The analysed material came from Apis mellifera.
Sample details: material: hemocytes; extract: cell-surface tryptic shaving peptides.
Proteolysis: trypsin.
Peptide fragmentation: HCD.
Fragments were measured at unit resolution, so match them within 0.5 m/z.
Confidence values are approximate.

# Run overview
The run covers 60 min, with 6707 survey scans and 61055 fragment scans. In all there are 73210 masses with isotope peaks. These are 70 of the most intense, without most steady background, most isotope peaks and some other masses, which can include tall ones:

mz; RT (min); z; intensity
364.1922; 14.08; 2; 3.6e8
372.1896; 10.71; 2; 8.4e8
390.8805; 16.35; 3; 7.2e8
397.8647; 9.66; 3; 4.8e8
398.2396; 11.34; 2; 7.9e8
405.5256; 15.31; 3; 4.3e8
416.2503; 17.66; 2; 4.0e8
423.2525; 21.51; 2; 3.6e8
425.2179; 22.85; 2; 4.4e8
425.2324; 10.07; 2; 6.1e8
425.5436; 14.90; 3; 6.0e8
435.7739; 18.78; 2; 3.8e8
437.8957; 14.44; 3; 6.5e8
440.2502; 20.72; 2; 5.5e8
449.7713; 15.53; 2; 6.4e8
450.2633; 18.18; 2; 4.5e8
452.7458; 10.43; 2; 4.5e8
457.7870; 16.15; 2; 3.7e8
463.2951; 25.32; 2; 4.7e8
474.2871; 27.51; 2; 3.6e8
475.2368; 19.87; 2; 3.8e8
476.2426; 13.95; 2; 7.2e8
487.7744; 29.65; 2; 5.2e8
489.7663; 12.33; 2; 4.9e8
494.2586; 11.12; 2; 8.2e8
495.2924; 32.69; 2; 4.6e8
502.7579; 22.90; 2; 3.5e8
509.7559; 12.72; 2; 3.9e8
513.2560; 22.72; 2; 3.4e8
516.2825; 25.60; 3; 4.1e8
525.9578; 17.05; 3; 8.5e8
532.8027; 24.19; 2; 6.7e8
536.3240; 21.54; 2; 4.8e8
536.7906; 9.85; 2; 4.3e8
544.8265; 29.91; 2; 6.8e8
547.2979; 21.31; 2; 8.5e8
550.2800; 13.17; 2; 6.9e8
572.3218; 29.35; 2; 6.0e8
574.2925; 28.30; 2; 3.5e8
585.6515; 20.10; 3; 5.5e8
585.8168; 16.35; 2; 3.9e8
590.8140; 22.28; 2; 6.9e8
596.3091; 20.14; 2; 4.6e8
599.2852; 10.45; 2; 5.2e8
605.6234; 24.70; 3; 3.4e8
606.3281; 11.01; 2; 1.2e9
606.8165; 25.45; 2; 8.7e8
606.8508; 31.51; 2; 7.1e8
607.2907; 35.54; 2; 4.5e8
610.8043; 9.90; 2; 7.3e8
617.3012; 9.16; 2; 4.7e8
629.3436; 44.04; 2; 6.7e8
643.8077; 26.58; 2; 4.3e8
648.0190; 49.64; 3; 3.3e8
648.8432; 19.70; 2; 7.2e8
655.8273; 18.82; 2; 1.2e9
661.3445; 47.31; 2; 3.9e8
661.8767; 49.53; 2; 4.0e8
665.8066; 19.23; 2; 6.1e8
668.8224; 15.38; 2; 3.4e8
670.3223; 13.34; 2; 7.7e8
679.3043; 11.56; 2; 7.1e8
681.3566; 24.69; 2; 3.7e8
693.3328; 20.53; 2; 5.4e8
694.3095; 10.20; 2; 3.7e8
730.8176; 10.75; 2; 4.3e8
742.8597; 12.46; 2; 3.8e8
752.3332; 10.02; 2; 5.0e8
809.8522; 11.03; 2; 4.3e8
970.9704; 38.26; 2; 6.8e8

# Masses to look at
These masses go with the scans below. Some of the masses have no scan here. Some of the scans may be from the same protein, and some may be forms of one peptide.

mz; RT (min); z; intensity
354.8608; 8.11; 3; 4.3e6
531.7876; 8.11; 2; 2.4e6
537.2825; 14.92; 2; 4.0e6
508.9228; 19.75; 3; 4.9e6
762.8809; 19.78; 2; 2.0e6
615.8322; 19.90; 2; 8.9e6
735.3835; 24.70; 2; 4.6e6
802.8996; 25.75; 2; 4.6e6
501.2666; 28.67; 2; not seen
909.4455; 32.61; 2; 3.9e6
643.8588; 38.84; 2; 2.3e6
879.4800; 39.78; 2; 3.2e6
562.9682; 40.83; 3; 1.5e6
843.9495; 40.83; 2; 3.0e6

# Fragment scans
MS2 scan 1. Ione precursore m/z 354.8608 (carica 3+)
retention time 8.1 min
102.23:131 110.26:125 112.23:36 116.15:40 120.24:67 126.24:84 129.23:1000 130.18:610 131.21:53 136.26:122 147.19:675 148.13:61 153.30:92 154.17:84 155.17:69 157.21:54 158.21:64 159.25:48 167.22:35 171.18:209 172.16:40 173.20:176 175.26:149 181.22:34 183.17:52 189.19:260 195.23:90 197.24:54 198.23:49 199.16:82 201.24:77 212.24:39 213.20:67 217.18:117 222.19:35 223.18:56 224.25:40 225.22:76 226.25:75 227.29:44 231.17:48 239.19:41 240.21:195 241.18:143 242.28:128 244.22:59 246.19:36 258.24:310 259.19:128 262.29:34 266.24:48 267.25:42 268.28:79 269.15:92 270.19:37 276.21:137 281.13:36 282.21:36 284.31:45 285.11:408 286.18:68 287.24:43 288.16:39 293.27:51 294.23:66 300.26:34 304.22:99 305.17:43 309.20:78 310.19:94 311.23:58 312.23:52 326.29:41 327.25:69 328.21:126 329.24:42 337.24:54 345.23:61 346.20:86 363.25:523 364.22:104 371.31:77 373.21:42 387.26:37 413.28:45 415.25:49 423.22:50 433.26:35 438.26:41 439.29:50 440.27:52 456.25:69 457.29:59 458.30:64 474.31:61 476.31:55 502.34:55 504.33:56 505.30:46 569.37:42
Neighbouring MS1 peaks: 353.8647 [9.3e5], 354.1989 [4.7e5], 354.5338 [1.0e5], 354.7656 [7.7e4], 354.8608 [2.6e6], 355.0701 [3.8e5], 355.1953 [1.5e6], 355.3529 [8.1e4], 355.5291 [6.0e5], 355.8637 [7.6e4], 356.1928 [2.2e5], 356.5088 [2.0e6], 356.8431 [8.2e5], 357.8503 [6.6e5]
Assignments:
  147.19 y1 +K
  276.21 y2 +E
  363.25 y3 +S
  476.31 y4 +I
  371.31 b3 +LKE
  129.23 y1-H2O
  346.20 y3-NH3
  285.11 b5-H2O++
  364.22 y3 isotope
Leading candidate: LKEESISEK, 90%

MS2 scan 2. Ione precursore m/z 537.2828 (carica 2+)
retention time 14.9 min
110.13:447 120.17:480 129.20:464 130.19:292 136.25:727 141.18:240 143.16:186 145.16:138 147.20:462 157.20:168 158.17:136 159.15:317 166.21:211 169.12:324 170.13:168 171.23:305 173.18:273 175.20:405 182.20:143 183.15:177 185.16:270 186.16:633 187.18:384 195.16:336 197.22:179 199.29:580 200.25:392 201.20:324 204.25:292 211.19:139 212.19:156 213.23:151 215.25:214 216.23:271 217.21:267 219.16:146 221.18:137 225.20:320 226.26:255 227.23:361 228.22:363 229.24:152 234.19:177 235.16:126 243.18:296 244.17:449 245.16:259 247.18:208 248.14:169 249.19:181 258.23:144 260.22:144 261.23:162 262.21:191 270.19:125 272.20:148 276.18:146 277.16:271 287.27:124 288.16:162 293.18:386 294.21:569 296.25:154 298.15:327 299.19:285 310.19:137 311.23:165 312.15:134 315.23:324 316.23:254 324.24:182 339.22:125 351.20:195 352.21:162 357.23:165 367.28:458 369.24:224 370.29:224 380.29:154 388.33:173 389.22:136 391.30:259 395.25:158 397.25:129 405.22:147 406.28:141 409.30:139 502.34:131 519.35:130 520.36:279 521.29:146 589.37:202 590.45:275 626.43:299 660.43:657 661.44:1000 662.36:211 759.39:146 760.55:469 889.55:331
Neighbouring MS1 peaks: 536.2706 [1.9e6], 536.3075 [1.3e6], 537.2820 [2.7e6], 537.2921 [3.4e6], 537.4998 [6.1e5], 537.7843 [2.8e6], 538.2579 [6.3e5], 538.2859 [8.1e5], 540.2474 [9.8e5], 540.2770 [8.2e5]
Assignments:
  175.20 y1 +R
  405.22 y3 +TE
  589.37 y5 +AL
  660.43 y6 +A
  759.39 y7 +V
  186.16 b2 +AN
  315.23 b3 +E
  157.20 y1-H2O
  169.12 b2-NH3
  298.15 b3-NH3
  397.25 b4-NH3
  287.27 a3 or y2-NH3
Leading candidate: ANEVAALTER, 90%

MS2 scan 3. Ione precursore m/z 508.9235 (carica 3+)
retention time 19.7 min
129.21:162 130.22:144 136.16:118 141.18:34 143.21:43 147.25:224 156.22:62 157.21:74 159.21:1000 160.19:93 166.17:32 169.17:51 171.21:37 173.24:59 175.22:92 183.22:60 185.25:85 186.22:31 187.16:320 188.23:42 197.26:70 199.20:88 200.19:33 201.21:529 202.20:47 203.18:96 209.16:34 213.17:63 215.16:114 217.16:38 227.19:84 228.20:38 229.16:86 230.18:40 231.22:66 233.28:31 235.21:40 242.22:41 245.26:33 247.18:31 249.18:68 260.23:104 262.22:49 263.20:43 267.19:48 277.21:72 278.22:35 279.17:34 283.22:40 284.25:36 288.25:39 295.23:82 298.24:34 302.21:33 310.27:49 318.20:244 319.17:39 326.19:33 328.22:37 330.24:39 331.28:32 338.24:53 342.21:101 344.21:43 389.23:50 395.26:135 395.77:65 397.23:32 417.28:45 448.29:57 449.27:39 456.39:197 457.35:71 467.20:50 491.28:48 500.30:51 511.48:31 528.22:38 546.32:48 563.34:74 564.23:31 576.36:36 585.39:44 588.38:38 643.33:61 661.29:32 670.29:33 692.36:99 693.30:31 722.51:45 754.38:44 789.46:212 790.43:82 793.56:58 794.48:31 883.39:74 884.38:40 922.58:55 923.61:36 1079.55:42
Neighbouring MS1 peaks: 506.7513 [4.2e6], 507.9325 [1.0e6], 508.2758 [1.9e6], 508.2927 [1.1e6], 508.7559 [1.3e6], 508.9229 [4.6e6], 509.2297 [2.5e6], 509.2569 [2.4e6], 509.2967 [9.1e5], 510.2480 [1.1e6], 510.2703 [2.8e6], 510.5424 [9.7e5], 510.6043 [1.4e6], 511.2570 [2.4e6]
Assignments:
  147.25 y1 +K
  260.23 y2 +I
  456.39 y4 +PV
  722.51 y6 +HE
  793.56 y7 +A
  922.58 y8 +E
  187.16 b2 +SV
  389.23 b4 +SD
  129.21 y1-H2O
  342.21 y3-NH3
  159.21 a2
  457.35 y4 isotope
  794.48 y7 isotope
  923.61 y8 isotope
Leading candidate: SVSDDVEAHEPVIK, 99%

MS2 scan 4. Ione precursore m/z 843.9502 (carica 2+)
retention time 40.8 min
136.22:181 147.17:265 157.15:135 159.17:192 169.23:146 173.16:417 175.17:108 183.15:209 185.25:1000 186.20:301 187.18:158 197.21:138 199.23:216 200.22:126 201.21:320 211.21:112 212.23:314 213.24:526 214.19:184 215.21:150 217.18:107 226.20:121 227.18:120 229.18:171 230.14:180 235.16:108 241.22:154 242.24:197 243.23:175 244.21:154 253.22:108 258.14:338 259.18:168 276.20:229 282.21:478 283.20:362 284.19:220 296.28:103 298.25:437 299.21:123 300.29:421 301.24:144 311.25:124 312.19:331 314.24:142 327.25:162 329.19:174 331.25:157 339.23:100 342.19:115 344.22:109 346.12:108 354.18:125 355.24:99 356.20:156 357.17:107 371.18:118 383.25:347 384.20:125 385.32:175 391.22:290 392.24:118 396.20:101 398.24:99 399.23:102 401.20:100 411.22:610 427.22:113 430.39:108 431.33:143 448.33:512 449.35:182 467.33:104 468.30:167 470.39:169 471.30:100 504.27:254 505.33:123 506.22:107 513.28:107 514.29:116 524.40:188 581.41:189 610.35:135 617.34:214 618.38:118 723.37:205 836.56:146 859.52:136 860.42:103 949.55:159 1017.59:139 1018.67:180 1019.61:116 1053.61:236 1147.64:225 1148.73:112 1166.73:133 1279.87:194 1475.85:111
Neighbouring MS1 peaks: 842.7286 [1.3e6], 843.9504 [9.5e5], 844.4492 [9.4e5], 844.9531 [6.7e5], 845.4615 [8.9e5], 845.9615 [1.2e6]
Assignments:
  147.17 y1 +K
  276.20 y2 +E
  391.22 y3 +D
  504.27 y4 +L
  617.34 y5 +L
  859.52 y7 +NQ
  430.39 y7++
  1017.59 y9 +SA
  213.24 b2 +VL
  300.29 b3 +S
  258.14 y2-H2O
  282.21 b3-H2O
  524.40 b5-NH3
  185.25 a2
  385.32 a4
Leading candidate: VLSLQESANQLLDEK, 99%

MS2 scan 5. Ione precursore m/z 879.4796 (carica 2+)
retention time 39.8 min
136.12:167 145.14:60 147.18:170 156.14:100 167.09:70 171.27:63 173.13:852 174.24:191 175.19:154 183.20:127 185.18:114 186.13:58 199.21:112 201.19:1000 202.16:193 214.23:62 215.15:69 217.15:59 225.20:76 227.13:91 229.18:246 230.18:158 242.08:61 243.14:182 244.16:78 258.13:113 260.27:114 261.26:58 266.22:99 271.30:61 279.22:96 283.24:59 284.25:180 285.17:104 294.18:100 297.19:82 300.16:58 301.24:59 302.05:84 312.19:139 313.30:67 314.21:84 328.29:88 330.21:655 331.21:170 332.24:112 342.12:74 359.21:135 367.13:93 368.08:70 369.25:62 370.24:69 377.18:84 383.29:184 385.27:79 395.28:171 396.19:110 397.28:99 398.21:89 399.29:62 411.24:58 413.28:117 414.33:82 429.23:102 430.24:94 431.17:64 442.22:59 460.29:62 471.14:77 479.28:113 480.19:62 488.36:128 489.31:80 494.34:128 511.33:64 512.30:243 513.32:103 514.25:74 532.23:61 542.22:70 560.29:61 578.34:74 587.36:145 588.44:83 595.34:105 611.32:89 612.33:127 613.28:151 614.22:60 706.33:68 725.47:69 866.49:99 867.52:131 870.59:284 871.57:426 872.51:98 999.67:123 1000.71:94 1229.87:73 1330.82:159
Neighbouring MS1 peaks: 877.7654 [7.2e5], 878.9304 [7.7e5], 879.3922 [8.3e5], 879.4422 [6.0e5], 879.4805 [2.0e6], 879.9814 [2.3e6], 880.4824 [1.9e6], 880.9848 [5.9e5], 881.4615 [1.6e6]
Assignments:
  147.18 y1 +K
  260.27 y2 +L
  359.21 y3 +V
  488.36 y4 +E
  587.36 y5 +V
  870.59 y8 +PSV
  999.67 y9 +E
  201.19 b2 +SL
  330.21 b3 +E
  429.23 b4 +V
  183.20 b2-H2O
  312.19 b3-H2O
  411.24 b4-H2O
  512.30 b5-H2O
  613.28 b6-H2O
  173.13 a2
  513.32 b5-H2O isotope
  614.22 b6-H2O isotope
  1000.71 y9 isotope
Leading candidate: SLEVTTQEPSVVEVLK, 99%

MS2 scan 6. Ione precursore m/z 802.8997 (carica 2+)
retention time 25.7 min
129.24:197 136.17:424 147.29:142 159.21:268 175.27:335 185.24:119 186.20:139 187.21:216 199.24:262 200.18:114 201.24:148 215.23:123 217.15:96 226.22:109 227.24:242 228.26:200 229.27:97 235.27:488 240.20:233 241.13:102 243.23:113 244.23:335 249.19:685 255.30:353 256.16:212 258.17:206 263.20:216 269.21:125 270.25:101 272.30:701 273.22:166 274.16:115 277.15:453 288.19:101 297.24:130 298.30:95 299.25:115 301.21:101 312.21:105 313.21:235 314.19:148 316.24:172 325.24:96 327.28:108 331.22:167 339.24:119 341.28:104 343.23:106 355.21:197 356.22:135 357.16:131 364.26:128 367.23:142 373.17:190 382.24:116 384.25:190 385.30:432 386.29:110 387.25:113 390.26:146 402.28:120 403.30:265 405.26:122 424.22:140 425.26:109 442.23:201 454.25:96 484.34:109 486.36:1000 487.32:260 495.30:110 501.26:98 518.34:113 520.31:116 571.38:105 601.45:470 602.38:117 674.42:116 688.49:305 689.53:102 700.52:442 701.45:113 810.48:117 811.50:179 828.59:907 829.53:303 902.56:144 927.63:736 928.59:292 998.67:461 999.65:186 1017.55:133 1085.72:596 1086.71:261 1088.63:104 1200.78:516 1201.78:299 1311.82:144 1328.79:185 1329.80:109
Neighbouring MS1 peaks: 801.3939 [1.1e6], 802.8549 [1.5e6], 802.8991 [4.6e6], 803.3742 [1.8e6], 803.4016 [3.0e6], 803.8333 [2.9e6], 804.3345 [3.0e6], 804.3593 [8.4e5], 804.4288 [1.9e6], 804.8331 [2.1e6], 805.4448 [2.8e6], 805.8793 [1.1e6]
Assignments:
  175.27 y1 +R
  272.30 y2 +P
  385.30 y3 +L
  486.36 y4 +T
  601.45 y5 +D
  700.52 y6 +V
  828.59 y7 +Q
  927.63 y8 +V
  998.67 y9 +A
  1085.72 y10 +S
  1200.78 y11 +D
  1328.79 y12 +Q
  277.15 b2 +FE
  405.26 b3 +Q
  520.31 b4 +D
  255.30 y2-NH3
  811.50 y7-NH3
  387.25 b3-H2O
  249.19 a2
  386.29 y3 isotope
  487.32 y4 isotope
  602.38 y5 isotope
  701.45 y6 isotope
  829.53 y7 isotope
  928.59 y8 isotope
  999.65 y9 isotope
  1086.71 y10 isotope
  1201.78 y11 isotope
  1329.80 y12 isotope
Leading candidate: FEQDSAVQVDTLPR, 99%

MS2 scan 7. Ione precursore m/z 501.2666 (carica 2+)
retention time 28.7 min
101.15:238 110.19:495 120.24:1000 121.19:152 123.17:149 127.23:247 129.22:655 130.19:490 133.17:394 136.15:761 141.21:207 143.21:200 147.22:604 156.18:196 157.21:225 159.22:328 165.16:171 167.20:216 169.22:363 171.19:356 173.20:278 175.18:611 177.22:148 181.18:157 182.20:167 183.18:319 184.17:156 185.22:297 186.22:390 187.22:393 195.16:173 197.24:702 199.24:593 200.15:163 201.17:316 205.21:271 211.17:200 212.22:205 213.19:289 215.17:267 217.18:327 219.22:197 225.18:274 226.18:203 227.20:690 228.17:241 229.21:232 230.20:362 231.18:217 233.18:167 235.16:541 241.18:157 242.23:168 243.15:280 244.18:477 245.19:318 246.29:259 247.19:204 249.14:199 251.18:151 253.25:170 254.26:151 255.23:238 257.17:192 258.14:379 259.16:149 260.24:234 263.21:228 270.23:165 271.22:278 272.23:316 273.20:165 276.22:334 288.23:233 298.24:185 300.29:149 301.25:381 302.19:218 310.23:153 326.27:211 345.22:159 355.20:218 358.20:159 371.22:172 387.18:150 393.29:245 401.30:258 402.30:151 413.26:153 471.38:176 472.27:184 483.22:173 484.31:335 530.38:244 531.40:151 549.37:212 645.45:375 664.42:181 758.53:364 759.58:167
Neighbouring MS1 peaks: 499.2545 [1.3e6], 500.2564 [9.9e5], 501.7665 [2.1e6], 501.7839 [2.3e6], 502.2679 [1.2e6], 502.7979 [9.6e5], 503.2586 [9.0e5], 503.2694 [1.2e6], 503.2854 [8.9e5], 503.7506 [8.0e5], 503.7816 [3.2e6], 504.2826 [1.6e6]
Assignments:
  175.18 y1 +R
  645.45 y5
  758.53 y6 +L
  187.22 b2 +EG
  244.18 b3 +G
  157.21 y1-H2O
  159.22 a2
  759.58 y6 isotope
Leading candidate: EGGLVELER, 15%; alternatively QESKPSTPK, 10%
More than one peptide fits the precursor and some of the fragments.

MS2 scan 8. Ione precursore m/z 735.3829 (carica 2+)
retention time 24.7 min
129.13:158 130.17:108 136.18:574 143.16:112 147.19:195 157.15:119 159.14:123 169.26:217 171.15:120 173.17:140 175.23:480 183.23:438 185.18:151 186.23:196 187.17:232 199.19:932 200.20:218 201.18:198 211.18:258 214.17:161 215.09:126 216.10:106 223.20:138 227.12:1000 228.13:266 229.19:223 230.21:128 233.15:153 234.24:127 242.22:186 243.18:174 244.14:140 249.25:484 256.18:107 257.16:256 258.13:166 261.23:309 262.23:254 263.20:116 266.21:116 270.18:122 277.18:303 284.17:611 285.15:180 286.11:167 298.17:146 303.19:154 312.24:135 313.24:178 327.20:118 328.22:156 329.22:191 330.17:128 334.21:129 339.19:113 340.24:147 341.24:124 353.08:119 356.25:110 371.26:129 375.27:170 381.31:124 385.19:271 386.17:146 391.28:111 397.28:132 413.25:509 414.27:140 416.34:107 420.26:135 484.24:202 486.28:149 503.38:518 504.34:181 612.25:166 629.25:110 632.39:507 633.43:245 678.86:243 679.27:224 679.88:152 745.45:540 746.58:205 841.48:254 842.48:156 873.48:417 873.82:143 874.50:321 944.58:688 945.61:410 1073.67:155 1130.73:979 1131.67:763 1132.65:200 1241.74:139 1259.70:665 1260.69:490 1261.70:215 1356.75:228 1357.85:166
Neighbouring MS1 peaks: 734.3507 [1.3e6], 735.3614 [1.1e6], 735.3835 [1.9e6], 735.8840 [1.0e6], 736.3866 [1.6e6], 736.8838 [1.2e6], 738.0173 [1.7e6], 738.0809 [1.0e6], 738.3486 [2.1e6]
Assignments:
  175.23 y1 +R
  303.19 y2 +Q
  416.34 y3 +L
  503.38 y4 +S
  632.39 y5 +E
  745.45 y6 +L
  873.48 y7 +Q
  944.58 y8 +A
  1073.67 y9 +E
  1130.73 y10 +G
  1259.70 y11 +E
  1356.75 y12 +P
  678.86 y12++
  211.18 b2 +IP
  340.24 b3 +E
  397.28 b4 +G
  157.15 y1-H2O
  486.28 y4-NH3
  183.23 a2
  312.24 a3
  504.34 y4 isotope
  633.43 y5 isotope
  746.58 y6 isotope
  945.61 y8 isotope
  1131.67 y10 isotope
  1260.69 y11 isotope
  1357.85 y12 isotope
Leading candidate: IPEGEAQLESLQR, 99%

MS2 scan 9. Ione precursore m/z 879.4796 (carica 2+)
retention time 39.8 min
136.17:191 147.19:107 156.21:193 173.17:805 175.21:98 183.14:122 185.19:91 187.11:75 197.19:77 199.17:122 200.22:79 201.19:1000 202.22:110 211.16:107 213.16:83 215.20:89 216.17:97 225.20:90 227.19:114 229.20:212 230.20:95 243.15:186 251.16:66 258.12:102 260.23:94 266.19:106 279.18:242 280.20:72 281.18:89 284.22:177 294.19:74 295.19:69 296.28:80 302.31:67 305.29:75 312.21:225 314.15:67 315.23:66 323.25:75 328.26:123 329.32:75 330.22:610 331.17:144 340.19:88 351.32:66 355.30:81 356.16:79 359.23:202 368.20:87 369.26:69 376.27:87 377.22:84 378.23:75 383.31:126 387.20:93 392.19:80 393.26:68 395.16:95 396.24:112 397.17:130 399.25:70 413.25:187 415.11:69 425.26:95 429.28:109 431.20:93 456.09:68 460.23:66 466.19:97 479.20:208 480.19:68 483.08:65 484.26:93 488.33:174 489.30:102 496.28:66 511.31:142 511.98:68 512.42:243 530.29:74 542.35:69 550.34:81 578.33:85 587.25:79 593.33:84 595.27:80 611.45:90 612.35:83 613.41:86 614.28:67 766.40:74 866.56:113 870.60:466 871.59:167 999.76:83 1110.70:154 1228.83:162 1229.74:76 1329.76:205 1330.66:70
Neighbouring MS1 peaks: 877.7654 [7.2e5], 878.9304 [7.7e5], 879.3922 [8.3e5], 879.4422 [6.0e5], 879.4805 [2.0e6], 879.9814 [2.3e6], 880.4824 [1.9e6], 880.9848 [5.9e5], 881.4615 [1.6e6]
The same precursor as scan 5 and at about the same time. The peaks in common include that scan's b2, b3, b4, y1, y2, y3, y4 and y9.
Assignments:
  147.19 y1 +K
  260.23 y2 +L
  359.23 y3 +V
  488.33 y4 +E
  999.76 y9
  1228.83 y11 +TQ
  1329.76 y12 +T
  201.19 b2 +SL
  330.22 b3 +E
  429.28 b4 +V
  530.29 b5 +T
  1110.70 y10-NH3
  183.14 b2-H2O
  312.21 b3-H2O
  613.41 b6-H2O
  173.17 a2
  302.31 a3
  1229.74 y11 isotope
  1330.66 y12 isotope
Leading candidate: SLEVTTQEPSVVEVLK, 99%

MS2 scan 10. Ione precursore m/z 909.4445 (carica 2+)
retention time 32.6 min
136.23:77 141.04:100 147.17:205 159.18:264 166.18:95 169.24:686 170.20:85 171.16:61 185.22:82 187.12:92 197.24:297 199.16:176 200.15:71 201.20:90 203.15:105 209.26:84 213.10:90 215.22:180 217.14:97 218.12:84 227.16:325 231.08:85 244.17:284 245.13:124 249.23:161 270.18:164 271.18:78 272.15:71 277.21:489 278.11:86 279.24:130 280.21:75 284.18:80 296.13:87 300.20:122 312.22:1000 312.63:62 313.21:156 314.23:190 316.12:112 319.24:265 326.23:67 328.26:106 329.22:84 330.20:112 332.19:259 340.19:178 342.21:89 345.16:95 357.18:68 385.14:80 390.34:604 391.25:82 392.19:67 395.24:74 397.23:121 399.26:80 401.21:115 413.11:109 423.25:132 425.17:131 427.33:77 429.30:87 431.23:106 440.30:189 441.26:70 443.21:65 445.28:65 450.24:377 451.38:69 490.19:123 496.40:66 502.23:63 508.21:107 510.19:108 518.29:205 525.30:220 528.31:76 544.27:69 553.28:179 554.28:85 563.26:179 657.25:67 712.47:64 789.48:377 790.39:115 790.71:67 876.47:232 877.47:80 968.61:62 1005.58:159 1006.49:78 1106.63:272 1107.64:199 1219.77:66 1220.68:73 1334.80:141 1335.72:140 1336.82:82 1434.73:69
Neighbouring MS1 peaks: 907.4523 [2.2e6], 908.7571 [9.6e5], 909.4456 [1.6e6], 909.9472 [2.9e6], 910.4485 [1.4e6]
Assignments:
  147.17 y1 +K
  319.24 y3 +TA
  450.24 y4 +M
  563.26 y5 +I
  789.48 y7 +PE
  876.47 y8 +S
  1005.58 y9 +E
  1106.63 y10 +T
  1219.77 y11 +L
  1334.80 y12 +D
  159.18 b2 +AS
  385.14 b4 +EP
  712.47 b7 +VDL
  201.20 y2-NH3
  141.04 b2-H2O
  270.18 b3-H2O
  357.18 a4
  451.38 y4 isotope
  790.39 y7 isotope
  877.47 y8 isotope
  1006.49 y9 isotope
  1107.64 y10 isotope
  1335.72 y12 isotope
Leading candidate: ASEPVDLTESPEIMTAK, 99%

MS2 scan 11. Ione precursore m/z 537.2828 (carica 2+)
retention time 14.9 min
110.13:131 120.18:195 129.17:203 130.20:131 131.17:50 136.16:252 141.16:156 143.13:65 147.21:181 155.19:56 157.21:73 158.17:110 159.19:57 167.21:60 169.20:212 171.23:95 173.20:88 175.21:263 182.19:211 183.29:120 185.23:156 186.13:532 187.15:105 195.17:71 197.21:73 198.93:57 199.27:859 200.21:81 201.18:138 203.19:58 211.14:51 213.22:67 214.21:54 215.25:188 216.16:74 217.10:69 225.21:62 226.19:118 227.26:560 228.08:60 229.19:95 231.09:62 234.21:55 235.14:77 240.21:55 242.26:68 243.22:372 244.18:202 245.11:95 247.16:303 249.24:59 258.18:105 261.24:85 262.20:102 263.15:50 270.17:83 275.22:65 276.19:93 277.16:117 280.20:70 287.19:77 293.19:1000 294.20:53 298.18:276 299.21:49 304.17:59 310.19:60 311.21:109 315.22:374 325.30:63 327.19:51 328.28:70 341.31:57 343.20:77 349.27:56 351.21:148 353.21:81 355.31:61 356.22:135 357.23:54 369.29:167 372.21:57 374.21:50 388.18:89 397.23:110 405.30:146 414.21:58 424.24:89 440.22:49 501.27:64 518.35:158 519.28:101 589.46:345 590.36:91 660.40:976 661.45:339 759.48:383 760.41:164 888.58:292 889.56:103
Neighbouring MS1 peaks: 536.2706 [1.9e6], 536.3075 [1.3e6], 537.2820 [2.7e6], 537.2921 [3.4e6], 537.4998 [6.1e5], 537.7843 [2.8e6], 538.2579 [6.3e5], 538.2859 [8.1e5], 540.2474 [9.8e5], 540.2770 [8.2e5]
The same precursor as scan 2 and at about the same time. Shared peaks include scan 2's b2, b3, y1, y3, y5, y6 and y7.
Assignments:
  175.21 y1 +R
  304.17 y2 +E
  405.30 y3 +T
  518.35 y4 +L
  589.46 y5 +A
  660.40 y6 +A
  759.48 y7 +V
  888.58 y8 +E
  186.13 b2 +AN
  315.22 b3 +E
  414.21 b4 +V
  157.21 y1-H2O
  169.20 b2-NH3
  298.18 b3-NH3
  397.23 b4-NH3
  158.17 a2 or y1-NH3
  590.36 y5 isotope
  661.45 y6 isotope
  760.41 y7 isotope
  889.56 y8 isotope
Leading candidate: ANEVAALTER, 99%

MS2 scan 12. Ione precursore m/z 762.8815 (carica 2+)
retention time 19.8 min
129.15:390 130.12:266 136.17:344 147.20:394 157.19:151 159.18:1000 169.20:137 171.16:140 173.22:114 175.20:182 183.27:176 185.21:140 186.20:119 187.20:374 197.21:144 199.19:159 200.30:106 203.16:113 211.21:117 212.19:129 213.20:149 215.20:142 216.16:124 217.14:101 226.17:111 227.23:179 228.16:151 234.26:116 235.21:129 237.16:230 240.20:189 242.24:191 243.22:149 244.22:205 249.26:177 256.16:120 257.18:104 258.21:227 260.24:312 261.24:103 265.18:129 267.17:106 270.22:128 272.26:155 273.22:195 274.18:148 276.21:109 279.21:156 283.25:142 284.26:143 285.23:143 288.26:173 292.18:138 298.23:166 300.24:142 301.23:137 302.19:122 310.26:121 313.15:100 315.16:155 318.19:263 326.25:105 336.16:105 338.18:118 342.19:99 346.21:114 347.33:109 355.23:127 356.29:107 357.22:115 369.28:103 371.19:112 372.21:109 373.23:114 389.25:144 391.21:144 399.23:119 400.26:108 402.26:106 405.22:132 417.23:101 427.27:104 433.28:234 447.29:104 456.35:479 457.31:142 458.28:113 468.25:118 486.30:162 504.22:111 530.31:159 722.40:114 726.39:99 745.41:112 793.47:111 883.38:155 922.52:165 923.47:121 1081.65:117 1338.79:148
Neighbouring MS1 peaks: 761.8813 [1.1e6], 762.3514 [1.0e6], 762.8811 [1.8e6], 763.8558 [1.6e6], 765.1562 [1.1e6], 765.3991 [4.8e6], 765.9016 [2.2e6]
Same neutral mass as scan 3, at another charge and at about the same time. Shared peaks include scan 3's b2, b4, y1, y2, y4, y6, y7 and y8.
Assignments:
  147.20 y1 +K
  260.24 y2 +I
  456.35 y4 +PV
  722.40 y6 +HE
  793.47 y7 +A
  922.52 y8 +E
  1338.79 y12
  187.20 b2 +SV
  274.18 b3 +S
  389.25 b4 +D
  504.22 b5 +D
  129.15 y1-H2O
  242.24 y2-H2O
  169.20 b2-H2O
  256.16 b3-H2O
  371.19 b4-H2O
  486.30 b5-H2O
  159.18 a2
  457.31 y4 isotope
  923.47 y8 isotope
Leading candidate: SVSDDVEAHEPVIK, 99%

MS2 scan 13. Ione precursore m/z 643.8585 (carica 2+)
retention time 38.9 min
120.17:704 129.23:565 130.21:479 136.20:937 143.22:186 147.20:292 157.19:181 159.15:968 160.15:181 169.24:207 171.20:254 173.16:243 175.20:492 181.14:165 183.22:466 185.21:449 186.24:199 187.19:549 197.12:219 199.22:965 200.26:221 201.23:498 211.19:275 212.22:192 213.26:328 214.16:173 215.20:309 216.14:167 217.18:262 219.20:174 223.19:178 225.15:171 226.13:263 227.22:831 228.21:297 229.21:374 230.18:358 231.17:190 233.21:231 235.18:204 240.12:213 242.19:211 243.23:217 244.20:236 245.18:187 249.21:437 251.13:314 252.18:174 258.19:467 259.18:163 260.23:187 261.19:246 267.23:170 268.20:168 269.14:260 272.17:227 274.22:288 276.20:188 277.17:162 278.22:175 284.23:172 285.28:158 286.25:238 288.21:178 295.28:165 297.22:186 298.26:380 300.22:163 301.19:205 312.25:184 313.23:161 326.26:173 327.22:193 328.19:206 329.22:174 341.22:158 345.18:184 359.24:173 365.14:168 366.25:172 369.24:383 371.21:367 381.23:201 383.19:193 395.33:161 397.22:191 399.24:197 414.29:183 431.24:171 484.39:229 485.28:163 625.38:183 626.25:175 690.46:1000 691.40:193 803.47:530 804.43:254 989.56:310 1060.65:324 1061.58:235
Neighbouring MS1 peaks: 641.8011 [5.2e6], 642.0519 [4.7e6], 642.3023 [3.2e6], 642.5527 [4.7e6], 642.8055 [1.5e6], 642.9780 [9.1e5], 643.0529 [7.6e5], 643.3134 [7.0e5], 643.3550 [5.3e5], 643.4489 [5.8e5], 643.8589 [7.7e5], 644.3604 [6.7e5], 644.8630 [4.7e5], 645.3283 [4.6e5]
Assignments:
  175.20 y1 +R
  274.22 y2 +V
  690.46 y6
  803.47 y7 +I
  989.56 y8 +W
  1060.65 y9 +A
  227.22 b2 +LL
  298.26 b3 +A
  484.39 b4 +W
  157.19 y1-H2O
  199.22 a2
  159.15 immonium W
  691.40 y6 isotope
  804.43 y7 isotope
  1061.58 y9 isotope
Leading candidate: LLAWIGETEVR, 99%

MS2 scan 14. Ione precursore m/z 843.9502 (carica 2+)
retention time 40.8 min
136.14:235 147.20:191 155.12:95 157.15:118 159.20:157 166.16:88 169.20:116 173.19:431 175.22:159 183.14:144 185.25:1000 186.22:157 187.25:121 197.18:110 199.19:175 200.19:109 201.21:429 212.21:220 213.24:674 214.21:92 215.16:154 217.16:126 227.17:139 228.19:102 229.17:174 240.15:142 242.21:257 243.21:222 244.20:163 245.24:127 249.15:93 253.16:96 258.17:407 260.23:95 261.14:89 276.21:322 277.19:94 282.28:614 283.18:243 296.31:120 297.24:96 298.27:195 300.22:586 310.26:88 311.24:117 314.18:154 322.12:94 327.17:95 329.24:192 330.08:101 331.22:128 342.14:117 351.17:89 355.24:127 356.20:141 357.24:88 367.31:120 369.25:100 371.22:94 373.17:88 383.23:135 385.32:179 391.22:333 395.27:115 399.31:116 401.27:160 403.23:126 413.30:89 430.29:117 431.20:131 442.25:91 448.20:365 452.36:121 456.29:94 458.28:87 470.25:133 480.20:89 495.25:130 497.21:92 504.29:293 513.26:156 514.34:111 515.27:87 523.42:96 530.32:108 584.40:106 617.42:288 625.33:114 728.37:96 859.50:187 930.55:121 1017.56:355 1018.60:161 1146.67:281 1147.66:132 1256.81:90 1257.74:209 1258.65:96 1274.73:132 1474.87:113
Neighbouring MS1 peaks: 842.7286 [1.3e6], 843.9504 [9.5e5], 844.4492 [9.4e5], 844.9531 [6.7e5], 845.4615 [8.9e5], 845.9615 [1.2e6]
Same precursor as scan 4 and at about the same time. Shared peaks include that scan's y1, y2, y3, y4, y5, y7, y7++ and y9.
Assignments:
  147.20 y1 +K
  276.21 y2 +E
  391.22 y3 +D
  504.29 y4 +L
  617.42 y5 +L
  859.50 y7 +NQ
  430.29 y7++
  930.55 y8 +A
  1017.56 y9 +S
  1146.67 y10 +E
  1274.73 y11 +Q
  1474.87 y13 +SL
  213.24 b2 +VL
  300.22 b3 +S
  413.30 b4 +L
  258.17 y2-H2O
  373.17 y3-H2O
  282.28 b3-H2O
  395.27 b4-H2O
  523.42 b5-H2O
  185.25 a2
  385.32 a4
  1018.60 y9 isotope
  1147.66 y10 isotope
Leading candidate: VLSLQESANQLLDEK, 99%

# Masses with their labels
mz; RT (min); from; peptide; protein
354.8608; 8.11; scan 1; LKEESISEK; Cytokine-like nuclear factor N-PAC (A0A7M7TFK2)
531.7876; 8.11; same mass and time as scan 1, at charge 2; LKEESISEK; Cytokine-like nuclear factor N-PAC (A0A7M7TFK2)
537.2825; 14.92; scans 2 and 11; ANEVAALTER; Uncharacterized protein LOC551356 isoform X1 (A0A7M7MXR6)
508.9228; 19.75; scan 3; SVSDDVEAHEPVIK; Uncharacterized protein LOC551356 isoform X1 (A0A7M7MXR6)
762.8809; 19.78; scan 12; SVSDDVEAHEPVIK; Uncharacterized protein LOC551356 isoform X1 (A0A7M7MXR6)
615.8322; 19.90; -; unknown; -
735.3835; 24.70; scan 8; IPEGEAQLESLQR; Uncharacterized protein LOC551356 isoform X1 (A0A7M7MXR6)
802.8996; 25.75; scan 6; FEQDSAVQVDTLPR; Uncharacterized protein LOC551356 isoform X1 (A0A7M7MXR6)
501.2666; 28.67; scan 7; EGGLVELER (only a guess); -
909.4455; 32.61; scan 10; ASEPVDLTESPEIMTAK; Uncharacterized protein LOC551356 isoform X1 (A0A7M7MXR6)
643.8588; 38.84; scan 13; LLAWIGETEVR; Uncharacterized protein LOC551356 isoform X1 (A0A7M7MXR6)
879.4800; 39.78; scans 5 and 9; SLEVTTQEPSVVEVLK; Uncharacterized protein LOC551356 isoform X1 (A0A7M7MXR6)
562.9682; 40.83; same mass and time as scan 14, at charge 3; VLSLQESANQLLDEK; Uncharacterized protein LOC551356 isoform X1 (A0A7M7MXR6)
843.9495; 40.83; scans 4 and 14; VLSLQESANQLLDEK; Uncharacterized protein LOC551356 isoform X1 (A0A7M7MXR6)

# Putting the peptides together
- Scans 2, 3, 4, 5, 6, 8, 9, 10, 11, 12, 13 and 14: 8 peptides of Uncharacterized protein LOC551356 isoform X1 (LOC551356, A0A7M7MXR6). These scans cover residues 15680-15695, 15864-15876, 16045-16055, 16299-16312, 16489-16502, 16585-16594, 16774-16790 and 16808-16822 of its 16967 residues.